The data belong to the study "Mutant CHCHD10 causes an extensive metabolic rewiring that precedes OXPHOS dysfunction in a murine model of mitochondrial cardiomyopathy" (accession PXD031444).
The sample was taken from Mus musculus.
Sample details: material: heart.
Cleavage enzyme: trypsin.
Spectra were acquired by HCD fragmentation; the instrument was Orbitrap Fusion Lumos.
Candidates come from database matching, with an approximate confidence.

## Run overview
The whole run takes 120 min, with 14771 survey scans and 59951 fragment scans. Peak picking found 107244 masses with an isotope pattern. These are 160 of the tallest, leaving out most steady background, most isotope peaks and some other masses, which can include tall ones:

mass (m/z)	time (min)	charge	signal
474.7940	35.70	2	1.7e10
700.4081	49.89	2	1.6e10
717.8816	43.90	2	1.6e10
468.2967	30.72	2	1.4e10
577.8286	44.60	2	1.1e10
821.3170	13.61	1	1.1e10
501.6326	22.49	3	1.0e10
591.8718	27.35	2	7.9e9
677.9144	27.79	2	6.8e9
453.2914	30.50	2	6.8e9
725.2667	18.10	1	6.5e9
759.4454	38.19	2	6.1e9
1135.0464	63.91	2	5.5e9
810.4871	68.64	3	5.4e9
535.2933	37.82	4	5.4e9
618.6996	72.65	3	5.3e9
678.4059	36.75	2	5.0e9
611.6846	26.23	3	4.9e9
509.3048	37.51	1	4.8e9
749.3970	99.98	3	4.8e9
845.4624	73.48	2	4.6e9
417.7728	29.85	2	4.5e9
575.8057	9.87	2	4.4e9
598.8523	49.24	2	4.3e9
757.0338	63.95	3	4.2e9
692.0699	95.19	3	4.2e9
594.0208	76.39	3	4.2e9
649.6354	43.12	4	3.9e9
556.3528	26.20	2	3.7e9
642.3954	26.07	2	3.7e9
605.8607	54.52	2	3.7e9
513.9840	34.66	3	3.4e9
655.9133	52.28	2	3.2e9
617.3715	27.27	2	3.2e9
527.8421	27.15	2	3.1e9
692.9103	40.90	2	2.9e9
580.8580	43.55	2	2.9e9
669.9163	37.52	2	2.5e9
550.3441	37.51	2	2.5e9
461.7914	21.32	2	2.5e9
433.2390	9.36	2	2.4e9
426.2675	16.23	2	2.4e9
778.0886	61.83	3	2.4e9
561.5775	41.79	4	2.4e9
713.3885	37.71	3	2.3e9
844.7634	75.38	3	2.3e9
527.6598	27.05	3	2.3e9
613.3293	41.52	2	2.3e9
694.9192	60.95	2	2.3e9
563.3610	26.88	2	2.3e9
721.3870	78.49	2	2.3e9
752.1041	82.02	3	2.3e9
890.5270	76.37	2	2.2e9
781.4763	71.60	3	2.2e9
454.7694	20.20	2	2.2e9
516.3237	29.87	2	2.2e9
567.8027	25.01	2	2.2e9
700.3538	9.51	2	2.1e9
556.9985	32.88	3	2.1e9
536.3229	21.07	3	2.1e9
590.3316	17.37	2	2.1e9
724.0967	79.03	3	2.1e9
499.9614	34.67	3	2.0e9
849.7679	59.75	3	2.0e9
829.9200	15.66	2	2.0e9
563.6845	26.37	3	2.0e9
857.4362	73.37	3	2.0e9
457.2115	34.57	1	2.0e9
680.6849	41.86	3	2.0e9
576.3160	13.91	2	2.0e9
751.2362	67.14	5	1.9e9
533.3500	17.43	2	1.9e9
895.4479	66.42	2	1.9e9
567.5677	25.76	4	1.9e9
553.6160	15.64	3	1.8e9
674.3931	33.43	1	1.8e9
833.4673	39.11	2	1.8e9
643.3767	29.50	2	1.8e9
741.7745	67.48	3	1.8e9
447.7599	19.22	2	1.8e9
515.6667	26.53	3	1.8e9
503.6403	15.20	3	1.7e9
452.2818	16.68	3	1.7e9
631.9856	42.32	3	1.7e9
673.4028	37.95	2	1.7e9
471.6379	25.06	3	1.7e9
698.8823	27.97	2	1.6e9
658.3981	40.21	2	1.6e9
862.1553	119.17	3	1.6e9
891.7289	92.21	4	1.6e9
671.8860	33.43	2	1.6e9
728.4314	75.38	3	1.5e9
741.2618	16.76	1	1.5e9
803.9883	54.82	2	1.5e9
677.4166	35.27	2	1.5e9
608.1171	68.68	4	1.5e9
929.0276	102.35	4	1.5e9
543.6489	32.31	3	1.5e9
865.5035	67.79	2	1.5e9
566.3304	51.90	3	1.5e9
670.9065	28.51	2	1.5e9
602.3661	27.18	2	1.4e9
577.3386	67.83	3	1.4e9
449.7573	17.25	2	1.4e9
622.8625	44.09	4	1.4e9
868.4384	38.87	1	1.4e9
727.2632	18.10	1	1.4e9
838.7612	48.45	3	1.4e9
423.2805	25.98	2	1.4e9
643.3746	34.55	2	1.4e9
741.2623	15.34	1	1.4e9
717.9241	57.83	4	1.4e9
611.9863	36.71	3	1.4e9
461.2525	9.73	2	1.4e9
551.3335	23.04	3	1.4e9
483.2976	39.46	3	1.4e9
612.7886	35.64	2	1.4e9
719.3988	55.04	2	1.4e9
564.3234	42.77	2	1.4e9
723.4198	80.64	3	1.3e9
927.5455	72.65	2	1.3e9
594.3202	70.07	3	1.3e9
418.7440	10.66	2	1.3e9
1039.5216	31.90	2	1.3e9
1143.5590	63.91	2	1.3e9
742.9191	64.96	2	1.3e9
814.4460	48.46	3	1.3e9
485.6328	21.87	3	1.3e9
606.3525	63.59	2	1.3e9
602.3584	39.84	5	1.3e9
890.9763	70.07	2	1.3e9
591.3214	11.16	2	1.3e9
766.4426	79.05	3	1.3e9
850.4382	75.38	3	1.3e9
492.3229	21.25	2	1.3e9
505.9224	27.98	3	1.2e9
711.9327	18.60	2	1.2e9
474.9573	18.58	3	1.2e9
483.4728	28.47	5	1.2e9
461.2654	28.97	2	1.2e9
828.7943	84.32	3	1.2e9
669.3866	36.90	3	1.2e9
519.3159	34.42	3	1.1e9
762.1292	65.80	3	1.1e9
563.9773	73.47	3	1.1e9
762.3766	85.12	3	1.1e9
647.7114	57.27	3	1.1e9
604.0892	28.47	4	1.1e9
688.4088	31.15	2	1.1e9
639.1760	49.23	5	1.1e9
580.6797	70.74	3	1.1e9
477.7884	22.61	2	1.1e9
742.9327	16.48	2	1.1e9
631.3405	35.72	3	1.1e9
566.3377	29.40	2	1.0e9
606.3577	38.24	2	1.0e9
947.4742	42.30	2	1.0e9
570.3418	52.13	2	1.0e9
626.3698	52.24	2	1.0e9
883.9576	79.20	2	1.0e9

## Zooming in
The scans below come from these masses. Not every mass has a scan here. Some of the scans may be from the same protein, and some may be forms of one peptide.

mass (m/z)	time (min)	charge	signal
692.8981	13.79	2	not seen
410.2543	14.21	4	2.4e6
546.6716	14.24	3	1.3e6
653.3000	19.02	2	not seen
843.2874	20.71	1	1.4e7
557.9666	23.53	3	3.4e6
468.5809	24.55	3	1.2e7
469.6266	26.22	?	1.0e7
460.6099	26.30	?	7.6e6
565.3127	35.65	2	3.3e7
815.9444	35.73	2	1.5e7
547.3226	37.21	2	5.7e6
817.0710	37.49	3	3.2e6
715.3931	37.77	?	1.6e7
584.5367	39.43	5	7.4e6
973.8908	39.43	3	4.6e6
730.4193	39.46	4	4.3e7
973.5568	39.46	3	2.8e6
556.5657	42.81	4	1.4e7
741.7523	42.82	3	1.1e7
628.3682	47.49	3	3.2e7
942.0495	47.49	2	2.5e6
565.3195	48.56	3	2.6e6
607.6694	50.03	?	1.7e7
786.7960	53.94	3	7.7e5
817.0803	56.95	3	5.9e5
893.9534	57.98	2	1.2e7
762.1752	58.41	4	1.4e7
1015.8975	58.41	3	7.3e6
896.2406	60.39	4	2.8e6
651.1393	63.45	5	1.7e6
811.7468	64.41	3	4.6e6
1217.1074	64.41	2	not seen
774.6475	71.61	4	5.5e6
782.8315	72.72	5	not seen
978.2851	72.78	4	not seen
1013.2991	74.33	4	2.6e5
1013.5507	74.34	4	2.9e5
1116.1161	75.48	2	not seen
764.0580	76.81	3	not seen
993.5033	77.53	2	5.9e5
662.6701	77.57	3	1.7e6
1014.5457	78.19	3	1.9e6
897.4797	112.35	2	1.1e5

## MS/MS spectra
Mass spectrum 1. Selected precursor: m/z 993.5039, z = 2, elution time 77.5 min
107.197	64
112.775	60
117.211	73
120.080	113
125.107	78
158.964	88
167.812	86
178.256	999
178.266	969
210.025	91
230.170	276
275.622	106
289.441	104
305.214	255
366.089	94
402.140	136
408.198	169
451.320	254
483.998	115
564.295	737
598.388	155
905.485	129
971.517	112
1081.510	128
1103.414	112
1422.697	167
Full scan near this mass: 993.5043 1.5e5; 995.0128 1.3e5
What it could be: {"[TMTpro]-GSDPFASDC[Carbamidomethyl]FFK[TMTpro]": "90%"}
Source protein: Epidermal growth factor receptor substrate 15 (Eps15, P42567)
Peaks accounted for:
imm(F): 120.080
whole tag: 305.214
y1: 451.320
b3: 564.295
y2: 598.388
y4: 905.485
b8: 1081.510
y9: 1422.697

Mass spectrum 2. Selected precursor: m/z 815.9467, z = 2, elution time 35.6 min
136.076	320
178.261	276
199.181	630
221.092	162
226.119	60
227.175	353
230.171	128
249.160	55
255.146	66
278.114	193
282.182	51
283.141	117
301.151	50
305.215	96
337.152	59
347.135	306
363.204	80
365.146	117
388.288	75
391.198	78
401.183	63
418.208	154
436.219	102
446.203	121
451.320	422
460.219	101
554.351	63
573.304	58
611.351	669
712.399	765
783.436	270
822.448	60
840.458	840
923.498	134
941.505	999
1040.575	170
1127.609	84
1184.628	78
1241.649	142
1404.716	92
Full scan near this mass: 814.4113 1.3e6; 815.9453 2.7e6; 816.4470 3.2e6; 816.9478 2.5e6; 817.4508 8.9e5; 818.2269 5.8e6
What it could be: {"IIYGGSVTGATC[Carbamidomethyl]K[TMTpro]": "99%"}
Source protein: Triosephosphate isomerase (Tpi1, P17751)
Peaks accounted for:
imm(Y): 136.076
a2: 199.181
int YG: 221.092
b2: 227.175
int YGG: 278.114
int GGSV: 301.151
whole tag: 305.215
int YGGS: 365.146
int IYGG: 391.198
y1: 451.320
b6-H2O: 573.304
y2: 611.351
y3: 712.399
y4: 783.436
y5-H2O: 822.448
y5: 840.458
y6-H2O: 923.498
y6: 941.505
y7: 1040.575
y8: 1127.609
y9: 1184.628
y10: 1241.649
y11: 1404.716

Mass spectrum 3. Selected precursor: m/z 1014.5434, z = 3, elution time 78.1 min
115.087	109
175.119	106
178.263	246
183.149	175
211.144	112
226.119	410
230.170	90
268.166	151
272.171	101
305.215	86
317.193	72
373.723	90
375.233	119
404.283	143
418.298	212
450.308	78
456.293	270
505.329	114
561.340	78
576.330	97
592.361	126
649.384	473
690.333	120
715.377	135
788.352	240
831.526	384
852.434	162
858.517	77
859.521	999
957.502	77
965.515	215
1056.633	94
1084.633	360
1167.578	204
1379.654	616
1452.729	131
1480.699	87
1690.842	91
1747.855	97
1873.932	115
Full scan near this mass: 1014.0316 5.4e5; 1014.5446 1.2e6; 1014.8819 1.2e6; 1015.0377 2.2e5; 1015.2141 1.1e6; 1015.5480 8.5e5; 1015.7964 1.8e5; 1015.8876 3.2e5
What it could be: {"[TMTpro]-LSSGPLPQPLGPLTPDSDIHSGDALPR": "99%"}
Source protein: Myosin light chain kinase 3 (Mylk3, Q3UIZ8)
Peaks accounted for:
y1: 175.119
int PL-CO: 183.149
int PL: 211.144
int PQ: 226.119
int GPL: 268.166
y2: 272.171
whole tag: 305.215
b1: 418.298
y4: 456.293
b2: 505.329
b3: 592.361
b4: 649.384
y13^2+: 690.333
y7: 715.377
a6: 831.526
y8: 852.434
b6: 859.521
y9: 965.515
a8: 1056.633
b8: 1084.633
y11: 1167.578
y13: 1379.654
y14: 1480.699
y16: 1690.842
y17: 1747.855

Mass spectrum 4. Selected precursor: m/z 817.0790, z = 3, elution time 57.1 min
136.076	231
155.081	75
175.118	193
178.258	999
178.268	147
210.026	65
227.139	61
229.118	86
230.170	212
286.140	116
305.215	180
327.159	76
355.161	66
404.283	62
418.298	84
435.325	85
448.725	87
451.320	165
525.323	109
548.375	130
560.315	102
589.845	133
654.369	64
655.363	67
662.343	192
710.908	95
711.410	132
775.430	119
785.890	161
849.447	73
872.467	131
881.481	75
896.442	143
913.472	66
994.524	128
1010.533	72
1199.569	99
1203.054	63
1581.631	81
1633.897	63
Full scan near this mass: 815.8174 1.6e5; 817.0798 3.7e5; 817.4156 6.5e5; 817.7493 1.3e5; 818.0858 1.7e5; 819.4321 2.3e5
What it could be: {"[Acetyl]-ALDGPEQM[Oxidation]ELEEGK[TMTpro]AGSGLR": "90%"}
Source protein: 26S proteasome regulatory subunit 8 (Psmc5, P62196)
Peaks accounted for:
y1: 175.118
b2: 227.139
whole tag: 305.215
y8^2+: 525.323
y6: 560.315
y9^2+: 589.845
y10^2+: 654.369
y11^2+: 710.908
y11^2+ iso1: 711.410
y12^2+: 775.430

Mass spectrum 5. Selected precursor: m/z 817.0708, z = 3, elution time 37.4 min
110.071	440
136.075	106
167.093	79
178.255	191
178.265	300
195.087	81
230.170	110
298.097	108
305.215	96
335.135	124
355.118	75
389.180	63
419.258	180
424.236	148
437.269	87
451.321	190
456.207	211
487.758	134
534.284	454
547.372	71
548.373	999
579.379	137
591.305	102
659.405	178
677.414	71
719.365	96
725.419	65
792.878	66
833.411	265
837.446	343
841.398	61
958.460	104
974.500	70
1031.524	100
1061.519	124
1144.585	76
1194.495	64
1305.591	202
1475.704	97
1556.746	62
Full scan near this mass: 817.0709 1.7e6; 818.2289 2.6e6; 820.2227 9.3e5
What it could be: {"[TMTpro]-NN[Deamidated]GQNLDEDLGHC[Carbamidomethyl]EPK[TMTpro]": "99%"}
Source protein: GrpE protein homolog 1, mitochondrial (Grpel1, Q99LP6)
Peaks accounted for:
imm(H): 110.071
int GH-CO: 167.093
int GH: 195.087
int HC[Carbamidomethyl]: 298.097
whole tag: 305.215
int GHC[Carbamidomethyl]: 355.118
b1: 419.258
y1: 451.321
y5^2+: 487.758
b2: 534.284
y2: 548.373
b3: 591.305
y3-H2O: 659.405
y3: 677.414
b4: 719.365
b5: 833.411
y4: 837.446
y14^2+: 958.460
y5: 974.500
y6: 1031.524
b7: 1061.519
b9: 1305.591
b11: 1475.704

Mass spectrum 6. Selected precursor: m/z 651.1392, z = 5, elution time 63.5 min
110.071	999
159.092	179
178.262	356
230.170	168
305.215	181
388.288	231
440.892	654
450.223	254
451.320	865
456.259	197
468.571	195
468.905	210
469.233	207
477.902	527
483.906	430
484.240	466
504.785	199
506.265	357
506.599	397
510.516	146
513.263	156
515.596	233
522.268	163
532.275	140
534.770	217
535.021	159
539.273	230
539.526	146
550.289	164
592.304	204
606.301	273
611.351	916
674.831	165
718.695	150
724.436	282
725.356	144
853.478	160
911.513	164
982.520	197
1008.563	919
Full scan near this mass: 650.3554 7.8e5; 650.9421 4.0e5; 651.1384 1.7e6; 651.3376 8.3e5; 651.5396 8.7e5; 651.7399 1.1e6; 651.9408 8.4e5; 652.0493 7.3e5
What it could be: {"[TMTpro]-RC[Carbamidomethyl]EAFGWHTIIVDGHSVEELC[Carbamidomethyl]K[TMTpro]": "90%"}
Source protein: Transketolase (Tkt, P40142)
Peaks accounted for:
imm(H): 110.071
imm(W): 159.092
whole tag: 305.215
b8^3+: 450.223
y1: 451.320
b9^3+: 483.906
b9^3+ iso1: 484.240
b6^2+: 513.263
b7^2+: 606.301
y2: 611.351
b8^2+: 674.831
y3: 724.436
b9^2+: 725.356
y4: 853.478
y5: 982.520

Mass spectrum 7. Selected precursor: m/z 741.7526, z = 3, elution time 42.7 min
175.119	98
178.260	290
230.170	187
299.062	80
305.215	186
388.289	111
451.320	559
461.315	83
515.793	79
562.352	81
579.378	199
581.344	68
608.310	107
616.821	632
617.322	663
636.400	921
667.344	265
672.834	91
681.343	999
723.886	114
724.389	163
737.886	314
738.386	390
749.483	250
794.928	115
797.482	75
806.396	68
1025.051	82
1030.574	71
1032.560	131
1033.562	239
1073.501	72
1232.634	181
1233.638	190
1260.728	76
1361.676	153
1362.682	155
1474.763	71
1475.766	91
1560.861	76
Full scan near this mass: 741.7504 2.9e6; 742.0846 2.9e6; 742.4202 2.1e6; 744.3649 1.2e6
What it could be: {"[TMTpro]-RHVFGESDELIGQK[TMTpro]": "99%"}
Source protein: Triosephosphate isomerase (Tpi1, P17751)
Peaks accounted for:
whole tag: 305.215
y1: 451.320
b1: 461.315
b6^2+: 515.793
y2-NH3: 562.352
y2: 579.378
b2-NH3: 581.344
b8-NH3^2+: 608.310
b8^2+: 616.821
b8^2+ iso1: 617.322
y3: 636.400
b9-NH3^2+: 672.834
b9^2+: 681.343
b10^2+: 737.886
b10^2+ iso1: 738.386
y4: 749.483
b6: 1030.574
b8: 1232.634
b8 iso1: 1233.638
b9: 1361.676
b9 iso1: 1362.682
b10: 1474.763
b10 iso1: 1475.766

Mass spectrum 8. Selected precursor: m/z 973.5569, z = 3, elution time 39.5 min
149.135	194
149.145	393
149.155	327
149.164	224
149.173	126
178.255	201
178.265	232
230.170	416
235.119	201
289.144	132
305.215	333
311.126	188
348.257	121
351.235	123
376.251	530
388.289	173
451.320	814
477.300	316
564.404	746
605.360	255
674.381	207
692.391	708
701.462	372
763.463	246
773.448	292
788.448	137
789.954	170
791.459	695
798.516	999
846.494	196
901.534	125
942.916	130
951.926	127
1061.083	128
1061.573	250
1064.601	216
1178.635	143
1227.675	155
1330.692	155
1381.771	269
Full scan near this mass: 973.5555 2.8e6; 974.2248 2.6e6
What it could be: {"[TMTpro]-ATQSVPK[TMTpro]EEISNNNPHLK[TMTpro]": "99%"}
Source protein: GrpE protein homolog 1, mitochondrial (Grpel1, Q99LP6)
Peaks accounted for:
int PH: 235.119
whole tag: 305.215
a1: 348.257
y3^2+: 351.235
b1: 376.251
y1: 451.320
b2: 477.300
y2: 564.404
b3: 605.360
b4-H2O: 674.381
b4: 692.391
y3: 701.462
a5: 763.463
b5-H2O: 773.448
int PK[TMTpro]EE: 788.448
b9^2+: 789.954
b5: 791.459
y4: 798.516
b10^2+: 846.494
int PK[TMTpro]EEI: 901.534
b14^2+: 1061.083
y13^2+: 1064.601
y8: 1227.675

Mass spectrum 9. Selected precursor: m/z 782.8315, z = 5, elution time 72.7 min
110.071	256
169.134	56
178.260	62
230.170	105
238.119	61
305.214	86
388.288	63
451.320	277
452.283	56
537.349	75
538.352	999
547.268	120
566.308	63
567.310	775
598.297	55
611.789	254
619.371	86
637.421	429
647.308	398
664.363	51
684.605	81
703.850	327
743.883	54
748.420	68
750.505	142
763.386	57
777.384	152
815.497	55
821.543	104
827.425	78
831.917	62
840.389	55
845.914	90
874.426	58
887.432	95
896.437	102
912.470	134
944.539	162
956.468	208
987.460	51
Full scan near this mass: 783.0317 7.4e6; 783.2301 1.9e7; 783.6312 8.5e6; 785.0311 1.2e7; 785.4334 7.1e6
What it could be: {"[TMTpro]-FDPYEHEALFHTPVEGK[TMTpro]EPGTVALVSK[TMTpro]": "99%"}
Source protein: GrpE protein homolog 1, mitochondrial (Grpel1, Q99LP6)
Peaks accounted for:
imm(H): 110.071
whole tag: 305.214
y1: 451.320
b1: 452.283
y2: 538.352
b6^2+: 547.268
b2: 567.310
b7^2+: 611.789
int EGK[TMTpro]: 619.371
y3: 637.421
b8^2+: 647.308
b3: 664.363
b9^2+: 703.850
int EGK[TMTpro]E: 748.420
y4: 750.505
b10^2+: 777.384
int PVEGK[TMTpro]: 815.497
y5: 821.543
b4: 827.425
b11^2+: 845.914
b12-H2O^2+: 887.432
b12^2+: 896.437
b18^3+: 912.470
int PVEGK[TMTpro]E: 944.539
b5: 956.468

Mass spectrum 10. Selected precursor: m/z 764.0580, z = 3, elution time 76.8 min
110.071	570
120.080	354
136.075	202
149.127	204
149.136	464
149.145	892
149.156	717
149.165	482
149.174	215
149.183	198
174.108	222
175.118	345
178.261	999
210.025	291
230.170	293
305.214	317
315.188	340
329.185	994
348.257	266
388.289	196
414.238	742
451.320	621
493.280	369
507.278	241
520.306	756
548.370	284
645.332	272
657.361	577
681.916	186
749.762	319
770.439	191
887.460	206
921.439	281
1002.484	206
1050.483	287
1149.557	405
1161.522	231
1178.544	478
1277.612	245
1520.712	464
What it could be: {"[TMTpro]-TNHIGWVQEFLNEENR": "99%"}
Source protein: Formin-like protein 1 (Fmnl1, Q9JL26)
Peaks accounted for:
imm(H): 110.071
imm(F): 120.080
y1: 175.118
whole tag: 305.214
b3^2+: 329.185
b5^2+: 414.238
b6^2+: 507.278
b2: 520.306
b3: 657.361
y7: 921.439
y8: 1050.483
y9-NH3: 1161.522
y9: 1178.544
y10: 1277.612
y12: 1520.712

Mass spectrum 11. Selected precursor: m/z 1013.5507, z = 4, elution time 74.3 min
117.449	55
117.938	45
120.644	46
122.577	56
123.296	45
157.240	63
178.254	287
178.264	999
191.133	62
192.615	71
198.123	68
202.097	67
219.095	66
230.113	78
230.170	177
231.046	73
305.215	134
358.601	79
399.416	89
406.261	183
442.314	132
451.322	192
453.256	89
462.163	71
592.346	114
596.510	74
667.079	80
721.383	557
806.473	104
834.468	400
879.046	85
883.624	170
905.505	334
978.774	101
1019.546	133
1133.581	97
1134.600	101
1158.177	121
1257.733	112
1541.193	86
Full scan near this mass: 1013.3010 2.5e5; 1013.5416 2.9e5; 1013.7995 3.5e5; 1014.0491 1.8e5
What it could be: {"[TMTpro]-TWELANNM[Oxidation]QEAQSIDEIYK[TMTpro]YDK[TMTpro]K[TMTpro] picked at isotope +1": "95%"}
Source protein: COP9 signalosome complex subunit 5 (Cops5, O35864)
Peaks accounted for:
whole tag: 305.215
b1: 406.261
y2^2+: 442.314
y1: 451.322
b2: 592.346
y8^3+: 667.079
b3: 721.383
a4: 806.473
b4: 834.468
y6^2+: 879.046
y2: 883.624
b5: 905.505
b6: 1019.546
b7: 1133.581

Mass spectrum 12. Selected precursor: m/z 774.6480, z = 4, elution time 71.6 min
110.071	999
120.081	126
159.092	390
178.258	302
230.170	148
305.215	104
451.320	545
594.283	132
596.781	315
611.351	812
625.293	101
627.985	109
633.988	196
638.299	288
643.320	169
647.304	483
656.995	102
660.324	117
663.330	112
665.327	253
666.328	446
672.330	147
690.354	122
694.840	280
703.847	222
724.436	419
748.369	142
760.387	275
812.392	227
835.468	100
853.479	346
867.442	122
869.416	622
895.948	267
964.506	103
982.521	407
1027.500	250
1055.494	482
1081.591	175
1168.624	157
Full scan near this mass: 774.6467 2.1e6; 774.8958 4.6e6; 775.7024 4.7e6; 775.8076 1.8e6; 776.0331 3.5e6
Compared with scan 6, the neutral mass is about 156.10 Da lighter. Recurring here: scan 6's y1, y2, y3, y4 and y5. Moved by the same mass, divided by the ion's charge: that scan's b8^2+ to 596.781 (b7^2+ here), b9^2+ to 647.304 (b8^2+ here).
What it could be: {"[TMTpro]-C[Carbamidomethyl]EAFGWHTIIVDGHSVEELC[Carbamidomethyl]K[TMTpro]": "99%"}
Source protein: Transketolase (Tkt, P40142)
Peaks accounted for:
imm(H): 110.071
imm(F): 120.081
imm(W): 159.092
whole tag: 305.215
y1: 451.320
b2: 594.283
b7^2+: 596.781
y2: 611.351
b8-H2O^2+: 638.299
b14^3+: 643.320
b8^2+: 647.304
b3: 665.327
b15^3+: 672.330
b9-H2O^2+: 694.840
b9^2+: 703.847
y3: 724.436
b17^3+: 748.369
b10^2+: 760.387
b4: 812.392
y4-H2O: 835.468
y4: 853.479
b12^2+: 867.442
b5: 869.416
b13^2+: 895.948
y5-H2O: 964.506
y5: 982.521
a6: 1027.500
b6: 1055.494
y6: 1081.591
y7: 1168.624

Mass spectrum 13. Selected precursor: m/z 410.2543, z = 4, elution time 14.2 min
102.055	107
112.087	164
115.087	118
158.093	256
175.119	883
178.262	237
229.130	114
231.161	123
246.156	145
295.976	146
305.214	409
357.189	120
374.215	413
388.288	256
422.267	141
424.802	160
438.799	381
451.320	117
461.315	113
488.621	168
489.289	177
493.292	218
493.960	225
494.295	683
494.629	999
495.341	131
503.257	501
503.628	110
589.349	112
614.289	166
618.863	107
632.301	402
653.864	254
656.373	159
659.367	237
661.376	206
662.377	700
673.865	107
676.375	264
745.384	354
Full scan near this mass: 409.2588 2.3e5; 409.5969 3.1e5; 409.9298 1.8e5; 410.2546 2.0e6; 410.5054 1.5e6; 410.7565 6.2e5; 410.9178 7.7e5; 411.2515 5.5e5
What it could be: {"[TMTpro]-RK[TMTpro]LEEQAR": "99%"}
Source protein: Src substrate cortactin (Cttn, Q60598)
Peaks accounted for:
imm(E): 102.055
imm(R-NH3): 112.087
y1-NH3: 158.093
y1: 175.119
y2-NH3: 229.130
b1^2+: 231.161
y2: 246.156
whole tag: 305.214
y3-NH3: 357.189
y3: 374.215
b5^3+: 422.267
b2-NH3^2+: 438.799
b1: 461.315
b3-NH3^2+: 495.341
y4: 503.257
y7^2+: 589.349
y5-H2O: 614.289
y5: 632.301
y6: 745.384

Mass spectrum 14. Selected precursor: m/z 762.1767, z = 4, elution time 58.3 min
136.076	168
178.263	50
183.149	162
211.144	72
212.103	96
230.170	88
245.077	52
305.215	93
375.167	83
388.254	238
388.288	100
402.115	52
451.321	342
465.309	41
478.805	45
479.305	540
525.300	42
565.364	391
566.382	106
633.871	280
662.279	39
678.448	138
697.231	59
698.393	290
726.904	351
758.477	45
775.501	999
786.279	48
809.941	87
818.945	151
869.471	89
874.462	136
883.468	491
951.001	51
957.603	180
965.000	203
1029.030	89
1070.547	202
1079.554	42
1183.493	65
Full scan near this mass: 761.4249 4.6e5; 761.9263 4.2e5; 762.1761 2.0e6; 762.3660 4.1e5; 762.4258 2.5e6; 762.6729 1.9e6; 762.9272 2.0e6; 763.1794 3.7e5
What it could be: {"[TMTpro]-GYK[TMTpro]PPDEGPSEYQTIPLNK[TMTpro]": "99%"}
Source protein: COP9 signalosome complex subunit 5 (Cops5, O35864)
Peaks accounted for:
imm(Y): 136.076
int IP-CO: 183.149
int IP: 211.144
int DE: 245.077
whole tag: 305.215
y4^2+: 388.254
y1: 451.321
b3^2+: 479.305
b2: 525.300
y2: 565.364
b6^2+: 633.871
y3: 678.448
b7^2+: 698.393
b8^2+: 726.904
y4-NH3: 758.477
y4: 775.501
b10-H2O^2+: 809.941
b10^2+: 818.945
b11-H2O^2+: 874.462
b11^2+: 883.468
b3: 957.603
b12^2+: 965.000
b13^2+: 1029.030
b14-H2O^2+: 1070.547
b14^2+: 1079.554

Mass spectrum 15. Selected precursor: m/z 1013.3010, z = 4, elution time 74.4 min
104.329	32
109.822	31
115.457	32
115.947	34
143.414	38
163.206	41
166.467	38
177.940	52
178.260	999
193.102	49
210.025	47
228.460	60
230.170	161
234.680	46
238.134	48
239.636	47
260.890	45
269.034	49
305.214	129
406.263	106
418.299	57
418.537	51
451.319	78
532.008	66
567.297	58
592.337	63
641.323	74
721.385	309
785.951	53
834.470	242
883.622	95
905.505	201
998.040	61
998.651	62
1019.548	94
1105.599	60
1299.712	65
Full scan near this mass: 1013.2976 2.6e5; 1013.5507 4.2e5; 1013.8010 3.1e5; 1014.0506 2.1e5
What it could be: {"[TMTpro]-TWELANNM[Oxidation]QEAQSIDEIYK[TMTpro]YDK[TMTpro]K[TMTpro]": "90%"}
Source protein: COP9 signalosome complex subunit 5 (Cops5, O35864)
Peaks accounted for:
whole tag: 305.214
b1: 406.263
y1: 451.319
y5^3+: 532.008
b2: 592.337
b3: 721.385
b4: 834.470
y2: 883.622
b5: 905.505
y3: 998.651
b6: 1019.548

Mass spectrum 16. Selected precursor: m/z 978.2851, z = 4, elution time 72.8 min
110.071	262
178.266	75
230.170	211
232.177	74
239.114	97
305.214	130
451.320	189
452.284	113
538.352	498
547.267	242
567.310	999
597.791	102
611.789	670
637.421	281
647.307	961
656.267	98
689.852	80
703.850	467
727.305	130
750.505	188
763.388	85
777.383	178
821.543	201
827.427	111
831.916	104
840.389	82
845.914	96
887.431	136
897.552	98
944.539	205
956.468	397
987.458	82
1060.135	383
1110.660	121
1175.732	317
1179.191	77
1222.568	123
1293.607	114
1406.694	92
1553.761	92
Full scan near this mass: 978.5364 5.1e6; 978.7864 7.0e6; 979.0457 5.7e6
Same neutral mass as scan 9, at another charge and at about the same time. Shared peaks include that scan's b9^2+, b10^2+, b11^2+, y1, y2, y3, y4 and y5.
What it could be: {"[TMTpro]-FDPYEHEALFHTPVEGK[TMTpro]EPGTVALVSK[TMTpro]": "99%"}
Source protein: GrpE protein homolog 1, mitochondrial (Grpel1, Q99LP6)
Peaks accounted for:
imm(H): 110.071
int HT: 239.114
whole tag: 305.214
y1: 451.320
b1: 452.284
y2: 538.352
b6^2+: 547.267
b2: 567.310
b7^2+: 611.789
y3: 637.421
b8^2+: 647.307
int PYEHE: 656.267
b9^2+: 703.850
int PYEHEA: 727.305
y4: 750.505
b10^2+: 777.383
y5: 821.543
b4: 827.427
b11^2+: 845.914
b12-H2O^2+: 887.431
y12^2+: 897.552
int PVEGK[TMTpro]E: 944.539
b5: 956.468
y15^2+: 1060.135
y16^2+: 1110.660
y9: 1175.732
y17^2+: 1179.191
b7: 1222.568
b8: 1293.607
b9: 1406.694
b10: 1553.761

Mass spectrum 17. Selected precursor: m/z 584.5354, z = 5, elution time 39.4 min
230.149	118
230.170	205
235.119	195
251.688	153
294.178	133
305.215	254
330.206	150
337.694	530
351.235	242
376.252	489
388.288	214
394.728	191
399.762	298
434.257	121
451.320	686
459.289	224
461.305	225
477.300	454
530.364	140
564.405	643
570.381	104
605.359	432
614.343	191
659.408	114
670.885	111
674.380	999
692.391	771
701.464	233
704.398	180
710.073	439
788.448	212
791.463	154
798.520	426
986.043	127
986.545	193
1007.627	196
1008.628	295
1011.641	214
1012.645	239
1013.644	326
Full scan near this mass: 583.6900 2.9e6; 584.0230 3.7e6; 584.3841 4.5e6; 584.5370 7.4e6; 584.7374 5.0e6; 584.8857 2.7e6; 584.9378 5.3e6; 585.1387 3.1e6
Same neutral mass as scan 8, at another charge and at about the same time. Shared peaks include scan 8's b3, b4, b5, y1, y2, y3, y3^2+ and y4.
What it could be: {"[TMTpro]-ATQSVPK[TMTpro]EEISNNNPHLK[TMTpro]": "99%"}
Source protein: GrpE protein homolog 1, mitochondrial (Grpel1, Q99LP6)
Peaks accounted for:
int PH: 235.119
whole tag: 305.215
y3^2+: 351.235
b1: 376.252
y4^2+: 399.762
y1: 451.320
b2-H2O: 459.289
b2: 477.300
int PK[TMTpro]: 530.364
y2: 564.405
b3: 605.359
y8^2+: 614.343
int PK[TMTpro]E: 659.408
y9^2+: 670.885
b4-H2O: 674.380
b4: 692.391
y3: 701.464
y13^3+: 710.073
int PK[TMTpro]EE: 788.448
b5: 791.463
y4: 798.520

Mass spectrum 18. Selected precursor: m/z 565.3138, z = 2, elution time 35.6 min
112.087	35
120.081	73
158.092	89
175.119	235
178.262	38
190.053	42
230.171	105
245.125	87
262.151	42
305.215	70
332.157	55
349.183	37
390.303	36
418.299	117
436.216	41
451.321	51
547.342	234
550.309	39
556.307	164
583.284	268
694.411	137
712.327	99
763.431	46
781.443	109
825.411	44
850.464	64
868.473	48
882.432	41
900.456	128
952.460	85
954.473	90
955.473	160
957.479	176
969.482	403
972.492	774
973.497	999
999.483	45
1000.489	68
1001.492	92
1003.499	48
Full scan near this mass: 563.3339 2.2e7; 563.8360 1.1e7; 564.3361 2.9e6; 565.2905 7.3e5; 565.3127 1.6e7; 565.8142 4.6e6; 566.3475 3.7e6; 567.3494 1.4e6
What it could be: {"[TMTpro]-LEFSSSR": "99%"}
Source protein: Platelet endothelial cell adhesion molecule (Pecam1, Q08481)
Peaks accounted for:
imm(R-NH3): 112.087
imm(F): 120.081
y1-NH3: 158.092
y1: 175.119
y2-NH3: 245.125
y2: 262.151
whole tag: 305.215
y3-NH3: 332.157
y3: 349.183
a1: 390.303
b1: 418.299
y4: 436.216
b2: 547.342
p-H2O^2+: 556.307
y5: 583.284
b3: 694.411
y6: 712.327
b4-H2O: 763.431
b4: 781.443
b5-H2O: 850.464
b5: 868.473

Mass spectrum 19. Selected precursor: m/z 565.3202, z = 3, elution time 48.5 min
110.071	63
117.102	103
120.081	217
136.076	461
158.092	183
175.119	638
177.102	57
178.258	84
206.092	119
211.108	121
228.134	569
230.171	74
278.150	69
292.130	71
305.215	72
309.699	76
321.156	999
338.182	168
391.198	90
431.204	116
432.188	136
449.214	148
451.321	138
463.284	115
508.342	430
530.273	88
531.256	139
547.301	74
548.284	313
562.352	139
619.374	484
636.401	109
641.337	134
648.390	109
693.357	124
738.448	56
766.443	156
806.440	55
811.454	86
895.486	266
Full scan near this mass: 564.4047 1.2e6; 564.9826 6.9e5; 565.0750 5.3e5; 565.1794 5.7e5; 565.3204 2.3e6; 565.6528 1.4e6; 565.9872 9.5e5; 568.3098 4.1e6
What it could be: {"[TMTpro]-SAVGFEYQGK[TMTpro]": "99%"}
Source protein: Src substrate cortactin (Cttn, Q60598)
Peaks accounted for:
imm(F): 120.081
imm(Y): 136.076
int AVG: 228.134
whole tag: 305.215
y1: 451.321
b2: 463.284
y2: 508.342
b3: 562.352
b4: 619.374
y3: 636.401
a5: 738.448
b5: 766.443
b6: 895.486

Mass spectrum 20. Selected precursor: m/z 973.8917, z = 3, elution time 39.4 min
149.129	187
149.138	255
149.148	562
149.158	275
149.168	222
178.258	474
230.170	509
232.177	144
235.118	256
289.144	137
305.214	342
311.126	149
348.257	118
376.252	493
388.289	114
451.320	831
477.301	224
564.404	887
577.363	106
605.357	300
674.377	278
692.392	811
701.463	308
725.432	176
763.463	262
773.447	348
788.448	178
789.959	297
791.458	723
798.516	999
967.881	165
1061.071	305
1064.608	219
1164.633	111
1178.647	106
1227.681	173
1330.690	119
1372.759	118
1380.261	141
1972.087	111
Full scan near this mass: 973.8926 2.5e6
What it could be: {"[TMTpro]-ATQSVPK[TMTpro]EEISNNNPHLK[TMTpro] picked at isotope +1": "90%"}
Source protein: GrpE protein homolog 1, mitochondrial (Grpel1, Q99LP6)
Peaks accounted for:
int PH: 235.118
whole tag: 305.214
a1: 348.257
b1: 376.252
y1: 451.320
b2: 477.301
y2: 564.404
a3: 577.363
b3: 605.357
b4-H2O: 674.377
b4: 692.392
y3: 701.463
b8^2+: 725.432
a5: 763.463
b5-H2O: 773.447
int PK[TMTpro]EE: 788.448
b9^2+: 789.959
b5: 791.458
y4: 798.516
p-NH3^3+: 967.881
b14^2+: 1061.071
y13^2+: 1064.608
y8: 1227.681

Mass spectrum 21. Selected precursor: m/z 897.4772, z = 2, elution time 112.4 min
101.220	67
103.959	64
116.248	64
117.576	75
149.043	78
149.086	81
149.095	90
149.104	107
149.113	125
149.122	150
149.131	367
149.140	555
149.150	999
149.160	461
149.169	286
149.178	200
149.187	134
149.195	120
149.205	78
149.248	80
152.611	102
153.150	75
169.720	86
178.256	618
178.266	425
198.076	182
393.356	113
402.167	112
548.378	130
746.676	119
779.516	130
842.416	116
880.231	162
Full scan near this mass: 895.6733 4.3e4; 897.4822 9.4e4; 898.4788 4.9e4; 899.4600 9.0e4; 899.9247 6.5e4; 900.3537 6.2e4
What it could be: no reliable match

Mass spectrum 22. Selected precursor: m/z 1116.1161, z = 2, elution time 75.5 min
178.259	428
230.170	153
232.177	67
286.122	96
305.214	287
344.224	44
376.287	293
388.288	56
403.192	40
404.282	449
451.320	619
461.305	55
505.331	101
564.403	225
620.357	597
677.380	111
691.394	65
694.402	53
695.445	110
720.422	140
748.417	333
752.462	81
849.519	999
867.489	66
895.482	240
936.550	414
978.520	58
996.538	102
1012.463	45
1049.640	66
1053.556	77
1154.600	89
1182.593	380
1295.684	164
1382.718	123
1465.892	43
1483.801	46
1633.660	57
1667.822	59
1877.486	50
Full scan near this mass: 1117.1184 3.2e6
What it could be: {"[TMTpro]-VTN[Deamidated]GAFTGEISPGMIK[TMTpro]": "99%"}
Source protein: Triosephosphate isomerase (Tpi1, P17751)
Peaks accounted for:
int PGM: 286.122
whole tag: 305.214
a1: 376.287
b1: 404.282
y1: 451.320
b2: 505.331
y2: 564.403
b3: 620.357
b4: 677.380
y3: 695.445
a5: 720.422
b5: 748.417
y4: 752.462
y5: 849.519
a6: 867.489
b6: 895.482
y6: 936.550
b7-H2O: 978.520
b7: 996.538
y7: 1049.640
b8: 1053.556
a9: 1154.600
b9: 1182.593
b10: 1295.684
b11: 1382.718
y11: 1483.801
b14: 1667.822

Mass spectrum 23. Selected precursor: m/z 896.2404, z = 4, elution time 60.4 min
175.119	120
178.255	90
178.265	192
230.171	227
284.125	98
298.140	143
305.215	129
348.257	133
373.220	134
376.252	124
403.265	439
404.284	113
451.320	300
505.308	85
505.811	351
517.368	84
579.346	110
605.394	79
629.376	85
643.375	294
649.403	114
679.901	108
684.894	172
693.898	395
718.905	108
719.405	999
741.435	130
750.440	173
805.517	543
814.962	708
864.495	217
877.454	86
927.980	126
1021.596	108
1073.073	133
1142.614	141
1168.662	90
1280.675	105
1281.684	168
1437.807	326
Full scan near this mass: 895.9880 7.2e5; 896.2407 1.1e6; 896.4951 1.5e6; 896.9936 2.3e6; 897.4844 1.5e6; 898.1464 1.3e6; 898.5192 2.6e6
What it could be: {"[TMTpro]-AK[TMTpro]SDFQTLEVTSNDPATFTDK[TMTpro]PTR": "99%"}
Source protein: Platelet endothelial cell adhesion molecule (Pecam1, Q08481)
Peaks accounted for:
y1: 175.119
int DPA: 284.125
whole tag: 305.215
a1: 348.257
y3: 373.220
b1: 376.252
y4^2+: 403.265
b4^2+: 505.811
b5^2+: 579.346
b6^2+: 643.375
b7-H2O^2+: 684.894
b7^2+: 693.898
y10^2+: 719.405
b8-H2O^2+: 741.435
b8^2+: 750.440
y4: 805.517
b9^2+: 814.962
b10^2+: 864.495
y13^2+: 877.454
y14^2+: 927.980
y6: 1021.596
b14^2+: 1073.073
y7: 1168.662
y10: 1437.807

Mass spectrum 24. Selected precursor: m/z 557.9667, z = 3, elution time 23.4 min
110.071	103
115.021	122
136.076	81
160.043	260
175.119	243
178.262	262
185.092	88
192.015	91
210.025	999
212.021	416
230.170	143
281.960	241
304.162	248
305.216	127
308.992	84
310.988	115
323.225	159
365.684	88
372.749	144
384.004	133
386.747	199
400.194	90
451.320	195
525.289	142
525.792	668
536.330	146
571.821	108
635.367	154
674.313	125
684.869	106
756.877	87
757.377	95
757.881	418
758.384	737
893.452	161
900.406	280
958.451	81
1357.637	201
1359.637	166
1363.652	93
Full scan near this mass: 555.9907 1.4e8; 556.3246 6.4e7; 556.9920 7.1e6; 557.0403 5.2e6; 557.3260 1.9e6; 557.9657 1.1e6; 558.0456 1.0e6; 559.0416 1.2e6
What it could be: no reliable match

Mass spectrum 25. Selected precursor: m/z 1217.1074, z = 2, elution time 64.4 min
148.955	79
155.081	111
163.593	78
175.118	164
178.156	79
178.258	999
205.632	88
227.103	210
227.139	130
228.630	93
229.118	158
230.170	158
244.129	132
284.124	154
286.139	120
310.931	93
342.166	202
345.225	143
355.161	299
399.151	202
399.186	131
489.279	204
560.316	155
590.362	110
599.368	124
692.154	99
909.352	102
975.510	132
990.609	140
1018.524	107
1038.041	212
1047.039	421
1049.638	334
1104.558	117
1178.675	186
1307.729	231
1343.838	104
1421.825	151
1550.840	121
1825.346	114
Compared with scan 4, this peptide measures about 16.01 Da lighter. The peaks in common include scan 4's b2, y1 and y6.
What it could be: {"[Acetyl]-ALDGPEQMELEEGK[TMTpro]AGSGLR": "90%"}
Source protein: 26S proteasome regulatory subunit 8 (Psmc5, P62196)
Peaks accounted for:
y1: 175.118
b2: 227.139
int GPE: 284.124
int LDG: 286.139
b3: 342.166
y3: 345.225
int PEQ: 355.161
int DGPE: 399.151
b4: 399.186
y5: 489.279
y6: 560.316
y8: 1049.638
y9: 1178.675
y10: 1307.729

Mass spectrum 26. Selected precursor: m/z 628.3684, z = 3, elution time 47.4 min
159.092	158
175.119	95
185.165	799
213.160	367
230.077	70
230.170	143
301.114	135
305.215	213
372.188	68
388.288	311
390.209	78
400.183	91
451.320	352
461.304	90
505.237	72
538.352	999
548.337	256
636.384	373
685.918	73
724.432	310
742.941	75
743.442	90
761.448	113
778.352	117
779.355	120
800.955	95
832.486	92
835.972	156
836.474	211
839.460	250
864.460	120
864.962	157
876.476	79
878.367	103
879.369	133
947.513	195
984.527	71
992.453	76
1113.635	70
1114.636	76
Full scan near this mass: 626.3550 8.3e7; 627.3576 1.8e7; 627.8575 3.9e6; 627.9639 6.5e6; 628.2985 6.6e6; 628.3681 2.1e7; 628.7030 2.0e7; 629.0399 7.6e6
What it could be: {"VIADNVK[TMTpro]DWSK[TMTpro]": "99%"}
Source protein: Triosephosphate isomerase (Tpi1, P17751)
Peaks accounted for:
imm(W): 159.092
a2: 185.165
b2: 213.160
int DN: 230.077
int ADN: 301.114
whole tag: 305.215
int ADNV: 400.183
y1: 451.320
y2: 538.352
int K[TMTpro]D: 548.337
y5^2+: 636.384
y6^2+: 685.918
y3: 724.432
y7^2+: 742.941
y7^2+ iso1: 743.442
int DNVK[TMTpro]: 761.448
y9^2+: 835.972
y9^2+ iso1: 836.474
y4: 839.460

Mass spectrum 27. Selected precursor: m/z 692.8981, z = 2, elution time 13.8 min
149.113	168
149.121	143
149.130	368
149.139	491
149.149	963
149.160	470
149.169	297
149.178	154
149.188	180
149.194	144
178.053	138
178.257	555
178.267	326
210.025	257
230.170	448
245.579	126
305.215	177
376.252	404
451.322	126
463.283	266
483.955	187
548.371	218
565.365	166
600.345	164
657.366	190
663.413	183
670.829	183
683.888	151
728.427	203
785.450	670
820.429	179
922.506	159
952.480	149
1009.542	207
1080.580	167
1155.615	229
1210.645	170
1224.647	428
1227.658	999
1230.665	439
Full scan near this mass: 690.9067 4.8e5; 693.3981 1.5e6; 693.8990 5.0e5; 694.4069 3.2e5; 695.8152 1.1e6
What it could be: {"[TMTpro]-ASHGYGGK[TMTpro]": "99%"}
Source protein: Src substrate cortactin (Cttn, Q60598)
Peaks accounted for:
whole tag: 305.215
b1: 376.252
y1: 451.322
b2: 463.283
y3: 565.365
b3: 600.345
b4: 657.366
p-H2O^2+: 683.888
y4: 728.427
y5: 785.450
b5: 820.429
y6: 922.506
y7: 1009.542

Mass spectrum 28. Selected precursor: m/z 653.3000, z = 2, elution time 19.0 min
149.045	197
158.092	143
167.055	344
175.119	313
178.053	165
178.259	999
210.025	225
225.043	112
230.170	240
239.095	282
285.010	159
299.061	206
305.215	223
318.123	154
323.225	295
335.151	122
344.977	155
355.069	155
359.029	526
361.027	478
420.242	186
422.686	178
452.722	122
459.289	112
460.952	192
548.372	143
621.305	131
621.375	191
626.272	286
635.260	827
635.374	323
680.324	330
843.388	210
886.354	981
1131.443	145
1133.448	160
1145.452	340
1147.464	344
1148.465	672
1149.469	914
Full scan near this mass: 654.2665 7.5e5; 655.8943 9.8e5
What it could be: {"[TMTpro]-DMEYQC[Carbamidomethyl]R": "98%"}
Source protein: Platelet endothelial cell adhesion molecule (Pecam1, Q08481)
Peaks accounted for:
y1-NH3: 158.092
y1: 175.119
whole tag: 305.215
y2-NH3: 318.123
y2: 335.151
b1: 420.242
y4: 626.272
b3: 680.324
b4: 843.388
y6: 886.354

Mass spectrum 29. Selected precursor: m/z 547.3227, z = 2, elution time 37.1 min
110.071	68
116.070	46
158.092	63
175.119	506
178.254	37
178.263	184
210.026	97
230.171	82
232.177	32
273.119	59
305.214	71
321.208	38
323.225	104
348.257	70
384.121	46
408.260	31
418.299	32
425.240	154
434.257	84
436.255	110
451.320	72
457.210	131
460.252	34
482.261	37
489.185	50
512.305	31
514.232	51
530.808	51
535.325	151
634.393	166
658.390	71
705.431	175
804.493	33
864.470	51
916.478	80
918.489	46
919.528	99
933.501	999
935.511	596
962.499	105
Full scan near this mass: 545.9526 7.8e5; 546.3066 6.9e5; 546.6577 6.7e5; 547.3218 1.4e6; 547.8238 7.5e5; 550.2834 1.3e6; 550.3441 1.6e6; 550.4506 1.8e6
What it could be: {"[TMTpro]-MVVAVDR": "99%"}
Source protein: Myosin light chain kinase 3 (Mylk3, Q3UIZ8)
Peaks accounted for:
y1-NH3: 158.092
y1: 175.119
y2-NH3: 273.119
whole tag: 305.214
a1: 408.260
b1: 436.255
y4: 460.252
b2: 535.325
b3: 634.393
y6: 658.390
b4: 705.431
b5: 804.493
b6: 919.528

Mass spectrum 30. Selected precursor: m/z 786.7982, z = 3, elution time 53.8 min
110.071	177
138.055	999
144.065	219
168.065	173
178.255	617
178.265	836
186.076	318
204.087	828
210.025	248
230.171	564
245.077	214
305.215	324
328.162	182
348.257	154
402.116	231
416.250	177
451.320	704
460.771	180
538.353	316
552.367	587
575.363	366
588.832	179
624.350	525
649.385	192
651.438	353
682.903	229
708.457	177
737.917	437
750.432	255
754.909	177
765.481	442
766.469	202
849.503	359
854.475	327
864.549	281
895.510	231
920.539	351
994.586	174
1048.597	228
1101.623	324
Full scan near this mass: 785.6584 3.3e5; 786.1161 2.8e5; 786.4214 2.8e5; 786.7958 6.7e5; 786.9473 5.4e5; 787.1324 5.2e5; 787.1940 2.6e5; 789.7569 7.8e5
What it could be: {"[TMTpro]-SK[TMTpro]PLDQSVEDLSK[TMTpro]": "99%"}
Source protein: Formin-like protein 1 (Fmnl1, Q9JL26)
Peaks accounted for:
whole tag: 305.215
y1: 451.320
y2: 538.353
b5^2+: 575.363
y3: 651.438
b7^2+: 682.903
y4: 766.469
b10^2+: 854.475
y5: 895.510
y6: 994.586

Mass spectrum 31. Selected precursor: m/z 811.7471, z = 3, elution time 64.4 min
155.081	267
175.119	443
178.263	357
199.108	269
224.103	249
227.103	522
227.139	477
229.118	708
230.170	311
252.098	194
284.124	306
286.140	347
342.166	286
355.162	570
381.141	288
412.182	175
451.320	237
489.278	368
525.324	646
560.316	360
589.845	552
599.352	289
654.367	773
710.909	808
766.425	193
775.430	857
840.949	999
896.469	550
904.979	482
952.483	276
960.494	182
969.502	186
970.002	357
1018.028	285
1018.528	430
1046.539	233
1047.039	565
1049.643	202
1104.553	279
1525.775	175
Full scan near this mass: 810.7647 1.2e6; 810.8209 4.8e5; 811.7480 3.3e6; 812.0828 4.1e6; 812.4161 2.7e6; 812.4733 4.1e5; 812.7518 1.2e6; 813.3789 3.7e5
The same neutral mass as scan 25, at another charge and at about the same time. The peaks in common include scan 25's b2, b3, y1, y5, y6 and y8.
What it could be: {"[Acetyl]-ALDGPEQMELEEGK[TMTpro]AGSGLR": "99%"}
Source protein: 26S proteasome regulatory subunit 8 (Psmc5, P62196)
Peaks accounted for:
int GP: 155.081
y1: 175.119
int PE-CO: 199.108
int PE: 227.103
b2: 227.139
int LD: 229.118
int GPE: 284.124
int LDG: 286.140
b3: 342.166
int PEQ: 355.162
int GPEQ: 412.182
y5: 489.278
y8^2+: 525.324
y6: 560.316
y9^2+: 589.845
y10^2+: 654.367
y11^2+: 710.909
y12-H2O^2+: 766.425
y12^2+: 775.430
y13^2+: 840.949
y14-NH3^2+: 896.469
y14^2+: 904.979
y15-H2O^2+: 960.494
y15^2+: 969.502
y15^2+ iso1: 970.002
y16^2+: 1018.028
y16^2+ iso1: 1018.528
y17^2+: 1046.539
y17^2+ iso1: 1047.039
y8: 1049.643

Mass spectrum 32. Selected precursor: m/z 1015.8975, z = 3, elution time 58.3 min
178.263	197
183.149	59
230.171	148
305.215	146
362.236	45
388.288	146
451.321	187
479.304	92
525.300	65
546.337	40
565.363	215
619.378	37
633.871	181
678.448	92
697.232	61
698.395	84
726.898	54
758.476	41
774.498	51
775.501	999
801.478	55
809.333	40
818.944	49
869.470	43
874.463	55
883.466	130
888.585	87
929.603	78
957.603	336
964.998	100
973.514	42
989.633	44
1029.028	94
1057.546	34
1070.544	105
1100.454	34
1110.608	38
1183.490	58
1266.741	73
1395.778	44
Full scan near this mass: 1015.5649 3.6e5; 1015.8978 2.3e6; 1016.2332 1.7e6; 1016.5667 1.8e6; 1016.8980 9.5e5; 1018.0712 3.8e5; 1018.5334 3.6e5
Same neutral mass as scan 14, in a different charge state and at about the same time. Shared peaks include that scan's b10^2+, b11^2+, b12^2+, b13^2+, y1, y2, y3 and y4.
What it could be: {"[TMTpro]-GYK[TMTpro]PPDEGPSEYQTIPLNK[TMTpro]": "99%"}
Source protein: COP9 signalosome complex subunit 5 (Cops5, O35864)
Peaks accounted for:
whole tag: 305.215
b1: 362.236
y1: 451.321
b3^2+: 479.304
b2: 525.300
y2: 565.363
b6^2+: 633.871
y3: 678.448
b7^2+: 698.395
b8^2+: 726.898
y4-NH3: 758.476
y4: 775.501
b10^2+: 818.944
b11-H2O^2+: 874.463
b11^2+: 883.466
y5: 888.585
a3: 929.603
b3: 957.603
b12^2+: 964.998
y6: 989.633
b13^2+: 1029.028
b14-H2O^2+: 1070.544
b6: 1266.741
b7: 1395.778

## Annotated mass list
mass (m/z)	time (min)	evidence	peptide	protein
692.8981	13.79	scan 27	[TMTpro]-ASHGYGGK[TMTpro]	Cttn
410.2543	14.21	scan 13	[TMTpro]-RK[TMTpro]LEEQAR	Cttn
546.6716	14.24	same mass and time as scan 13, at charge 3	[TMTpro]-RK[TMTpro]LEEQAR	Cttn
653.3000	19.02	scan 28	[TMTpro]-DMEYQC[Carbamidomethyl]R	Pecam1
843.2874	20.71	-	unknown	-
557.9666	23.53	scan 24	unknown	-
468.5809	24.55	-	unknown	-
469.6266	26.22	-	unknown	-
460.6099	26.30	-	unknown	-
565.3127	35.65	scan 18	[TMTpro]-LEFSSSR	Pecam1
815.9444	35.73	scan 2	IIYGGSVTGATC[Carbamidomethyl]K[TMTpro]	Tpi1
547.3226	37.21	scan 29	[TMTpro]-MVVAVDR	Mylk3
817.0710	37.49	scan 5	[TMTpro]-NN[Deamidated]GQNLDEDLGHC[Carbamidomethyl]EPK[TMTpro]	Grpel1
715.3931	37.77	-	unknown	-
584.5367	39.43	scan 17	[TMTpro]-ATQSVPK[TMTpro]EEISNNNPHLK[TMTpro]	Grpel1
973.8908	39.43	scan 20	[TMTpro]-ATQSVPK[TMTpro]EEISNNNPHLK[TMTpro] picked at isotope +1	Grpel1
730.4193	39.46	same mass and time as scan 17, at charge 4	[TMTpro]-ATQSVPK[TMTpro]EEISNNNPHLK[TMTpro]	Grpel1
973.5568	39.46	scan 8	[TMTpro]-ATQSVPK[TMTpro]EEISNNNPHLK[TMTpro]	Grpel1
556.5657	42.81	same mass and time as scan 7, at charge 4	[TMTpro]-RHVFGESDELIGQK[TMTpro]	Tpi1
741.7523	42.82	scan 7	[TMTpro]-RHVFGESDELIGQK[TMTpro]	Tpi1
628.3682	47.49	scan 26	VIADNVK[TMTpro]DWSK[TMTpro]	Tpi1
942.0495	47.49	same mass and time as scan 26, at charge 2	VIADNVK[TMTpro]DWSK[TMTpro]	Tpi1
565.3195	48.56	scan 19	[TMTpro]-SAVGFEYQGK[TMTpro]	Cttn
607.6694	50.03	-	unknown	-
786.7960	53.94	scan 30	[TMTpro]-SK[TMTpro]PLDQSVEDLSK[TMTpro]	Fmnl1
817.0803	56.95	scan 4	[Acetyl]-ALDGPEQM[Oxidation]ELEEGK[TMTpro]AGSGLR	Psmc5
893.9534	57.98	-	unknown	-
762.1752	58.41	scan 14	[TMTpro]-GYK[TMTpro]PPDEGPSEYQTIPLNK[TMTpro]	Cops5
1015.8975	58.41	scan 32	[TMTpro]-GYK[TMTpro]PPDEGPSEYQTIPLNK[TMTpro]	Cops5
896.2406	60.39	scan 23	[TMTpro]-AK[TMTpro]SDFQTLEVTSNDPATFTDK[TMTpro]PTR	Pecam1
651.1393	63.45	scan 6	[TMTpro]-RC[Carbamidomethyl]EAFGWHTIIVDGHSVEELC[Carbamidomethyl]K[TMTpro]	Tkt
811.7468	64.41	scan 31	[Acetyl]-ALDGPEQMELEEGK[TMTpro]AGSGLR	Psmc5
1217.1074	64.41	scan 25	[Acetyl]-ALDGPEQMELEEGK[TMTpro]AGSGLR	Psmc5
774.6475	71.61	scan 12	[TMTpro]-C[Carbamidomethyl]EAFGWHTIIVDGHSVEELC[Carbamidomethyl]K[TMTpro]	Tkt
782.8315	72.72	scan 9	[TMTpro]-FDPYEHEALFHTPVEGK[TMTpro]EPGTVALVSK[TMTpro]	Grpel1
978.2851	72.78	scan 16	[TMTpro]-FDPYEHEALFHTPVEGK[TMTpro]EPGTVALVSK[TMTpro]	Grpel1
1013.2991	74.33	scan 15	[TMTpro]-TWELANNM[Oxidation]QEAQSIDEIYK[TMTpro]YDK[TMTpro]K[TMTpro]	Cops5
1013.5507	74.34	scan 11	[TMTpro]-TWELANNM[Oxidation]QEAQSIDEIYK[TMTpro]YDK[TMTpro]K[TMTpro] picked at isotope +1	Cops5
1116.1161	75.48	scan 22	[TMTpro]-VTN[Deamidated]GAFTGEISPGMIK[TMTpro]	Tpi1
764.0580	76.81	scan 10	[TMTpro]-TNHIGWVQEFLNEENR	Fmnl1
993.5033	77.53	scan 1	[TMTpro]-GSDPFASDC[Carbamidomethyl]FFK[TMTpro]	Eps15
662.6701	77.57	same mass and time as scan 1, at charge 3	[TMTpro]-GSDPFASDC[Carbamidomethyl]FFK[TMTpro]	Eps15
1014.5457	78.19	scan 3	[TMTpro]-LSSGPLPQPLGPLTPDSDIHSGDALPR	Mylk3
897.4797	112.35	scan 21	unknown	-

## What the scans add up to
- Scans 2, 7, 22 and 26: 4 peptides of Triosephosphate isomerase (Tpi1, P17751). These scans cover residues 70-85, 100-113, 150-160 and 207-219 of its 249 residues.
- Scans 3 and 29: 2 peptides of Myosin light chain kinase 3 (Mylk3, Q3UIZ8). These scans cover residues 120-126 and 304-330 of its 795 residues.
- Scans 5, 8, 9, 16, 17 and 20: 3 peptides of GrpE protein homolog 1, mitochondrial (Grpel1, Q99LP6). These scans cover residues 35-50, 121-138 and 170-196 of its 217 residues.
- Scans 6 and 12: 2 peptides of Transketolase (Tkt, P40142). These scans cover residues 205-226 of its 623 residues.
- Scans 10 and 30: 2 peptides of Formin-like protein 1 (Fmnl1, Q9JL26). These scans cover residues 130-145 and 178-190 of its 1094 residues.
- Scans 11, 14, 15 and 32: 2 peptides of COP9 signalosome complex subunit 5 (Cops5, O35864). These scans cover residues 12-34 and 192-210 of its 334 residues.
- Scans 13, 19 and 27: 3 peptides of Src substrate cortactin (Cttn, Q60598). These scans cover residues 80-87, 135-144 and 389-396 of its 546 residues.
- Scans 18, 23 and 28: 3 peptides of Platelet endothelial cell adhesion molecule (Pecam1, Q08481). These scans cover residues 319-325 and 436-466 of its 727 residues.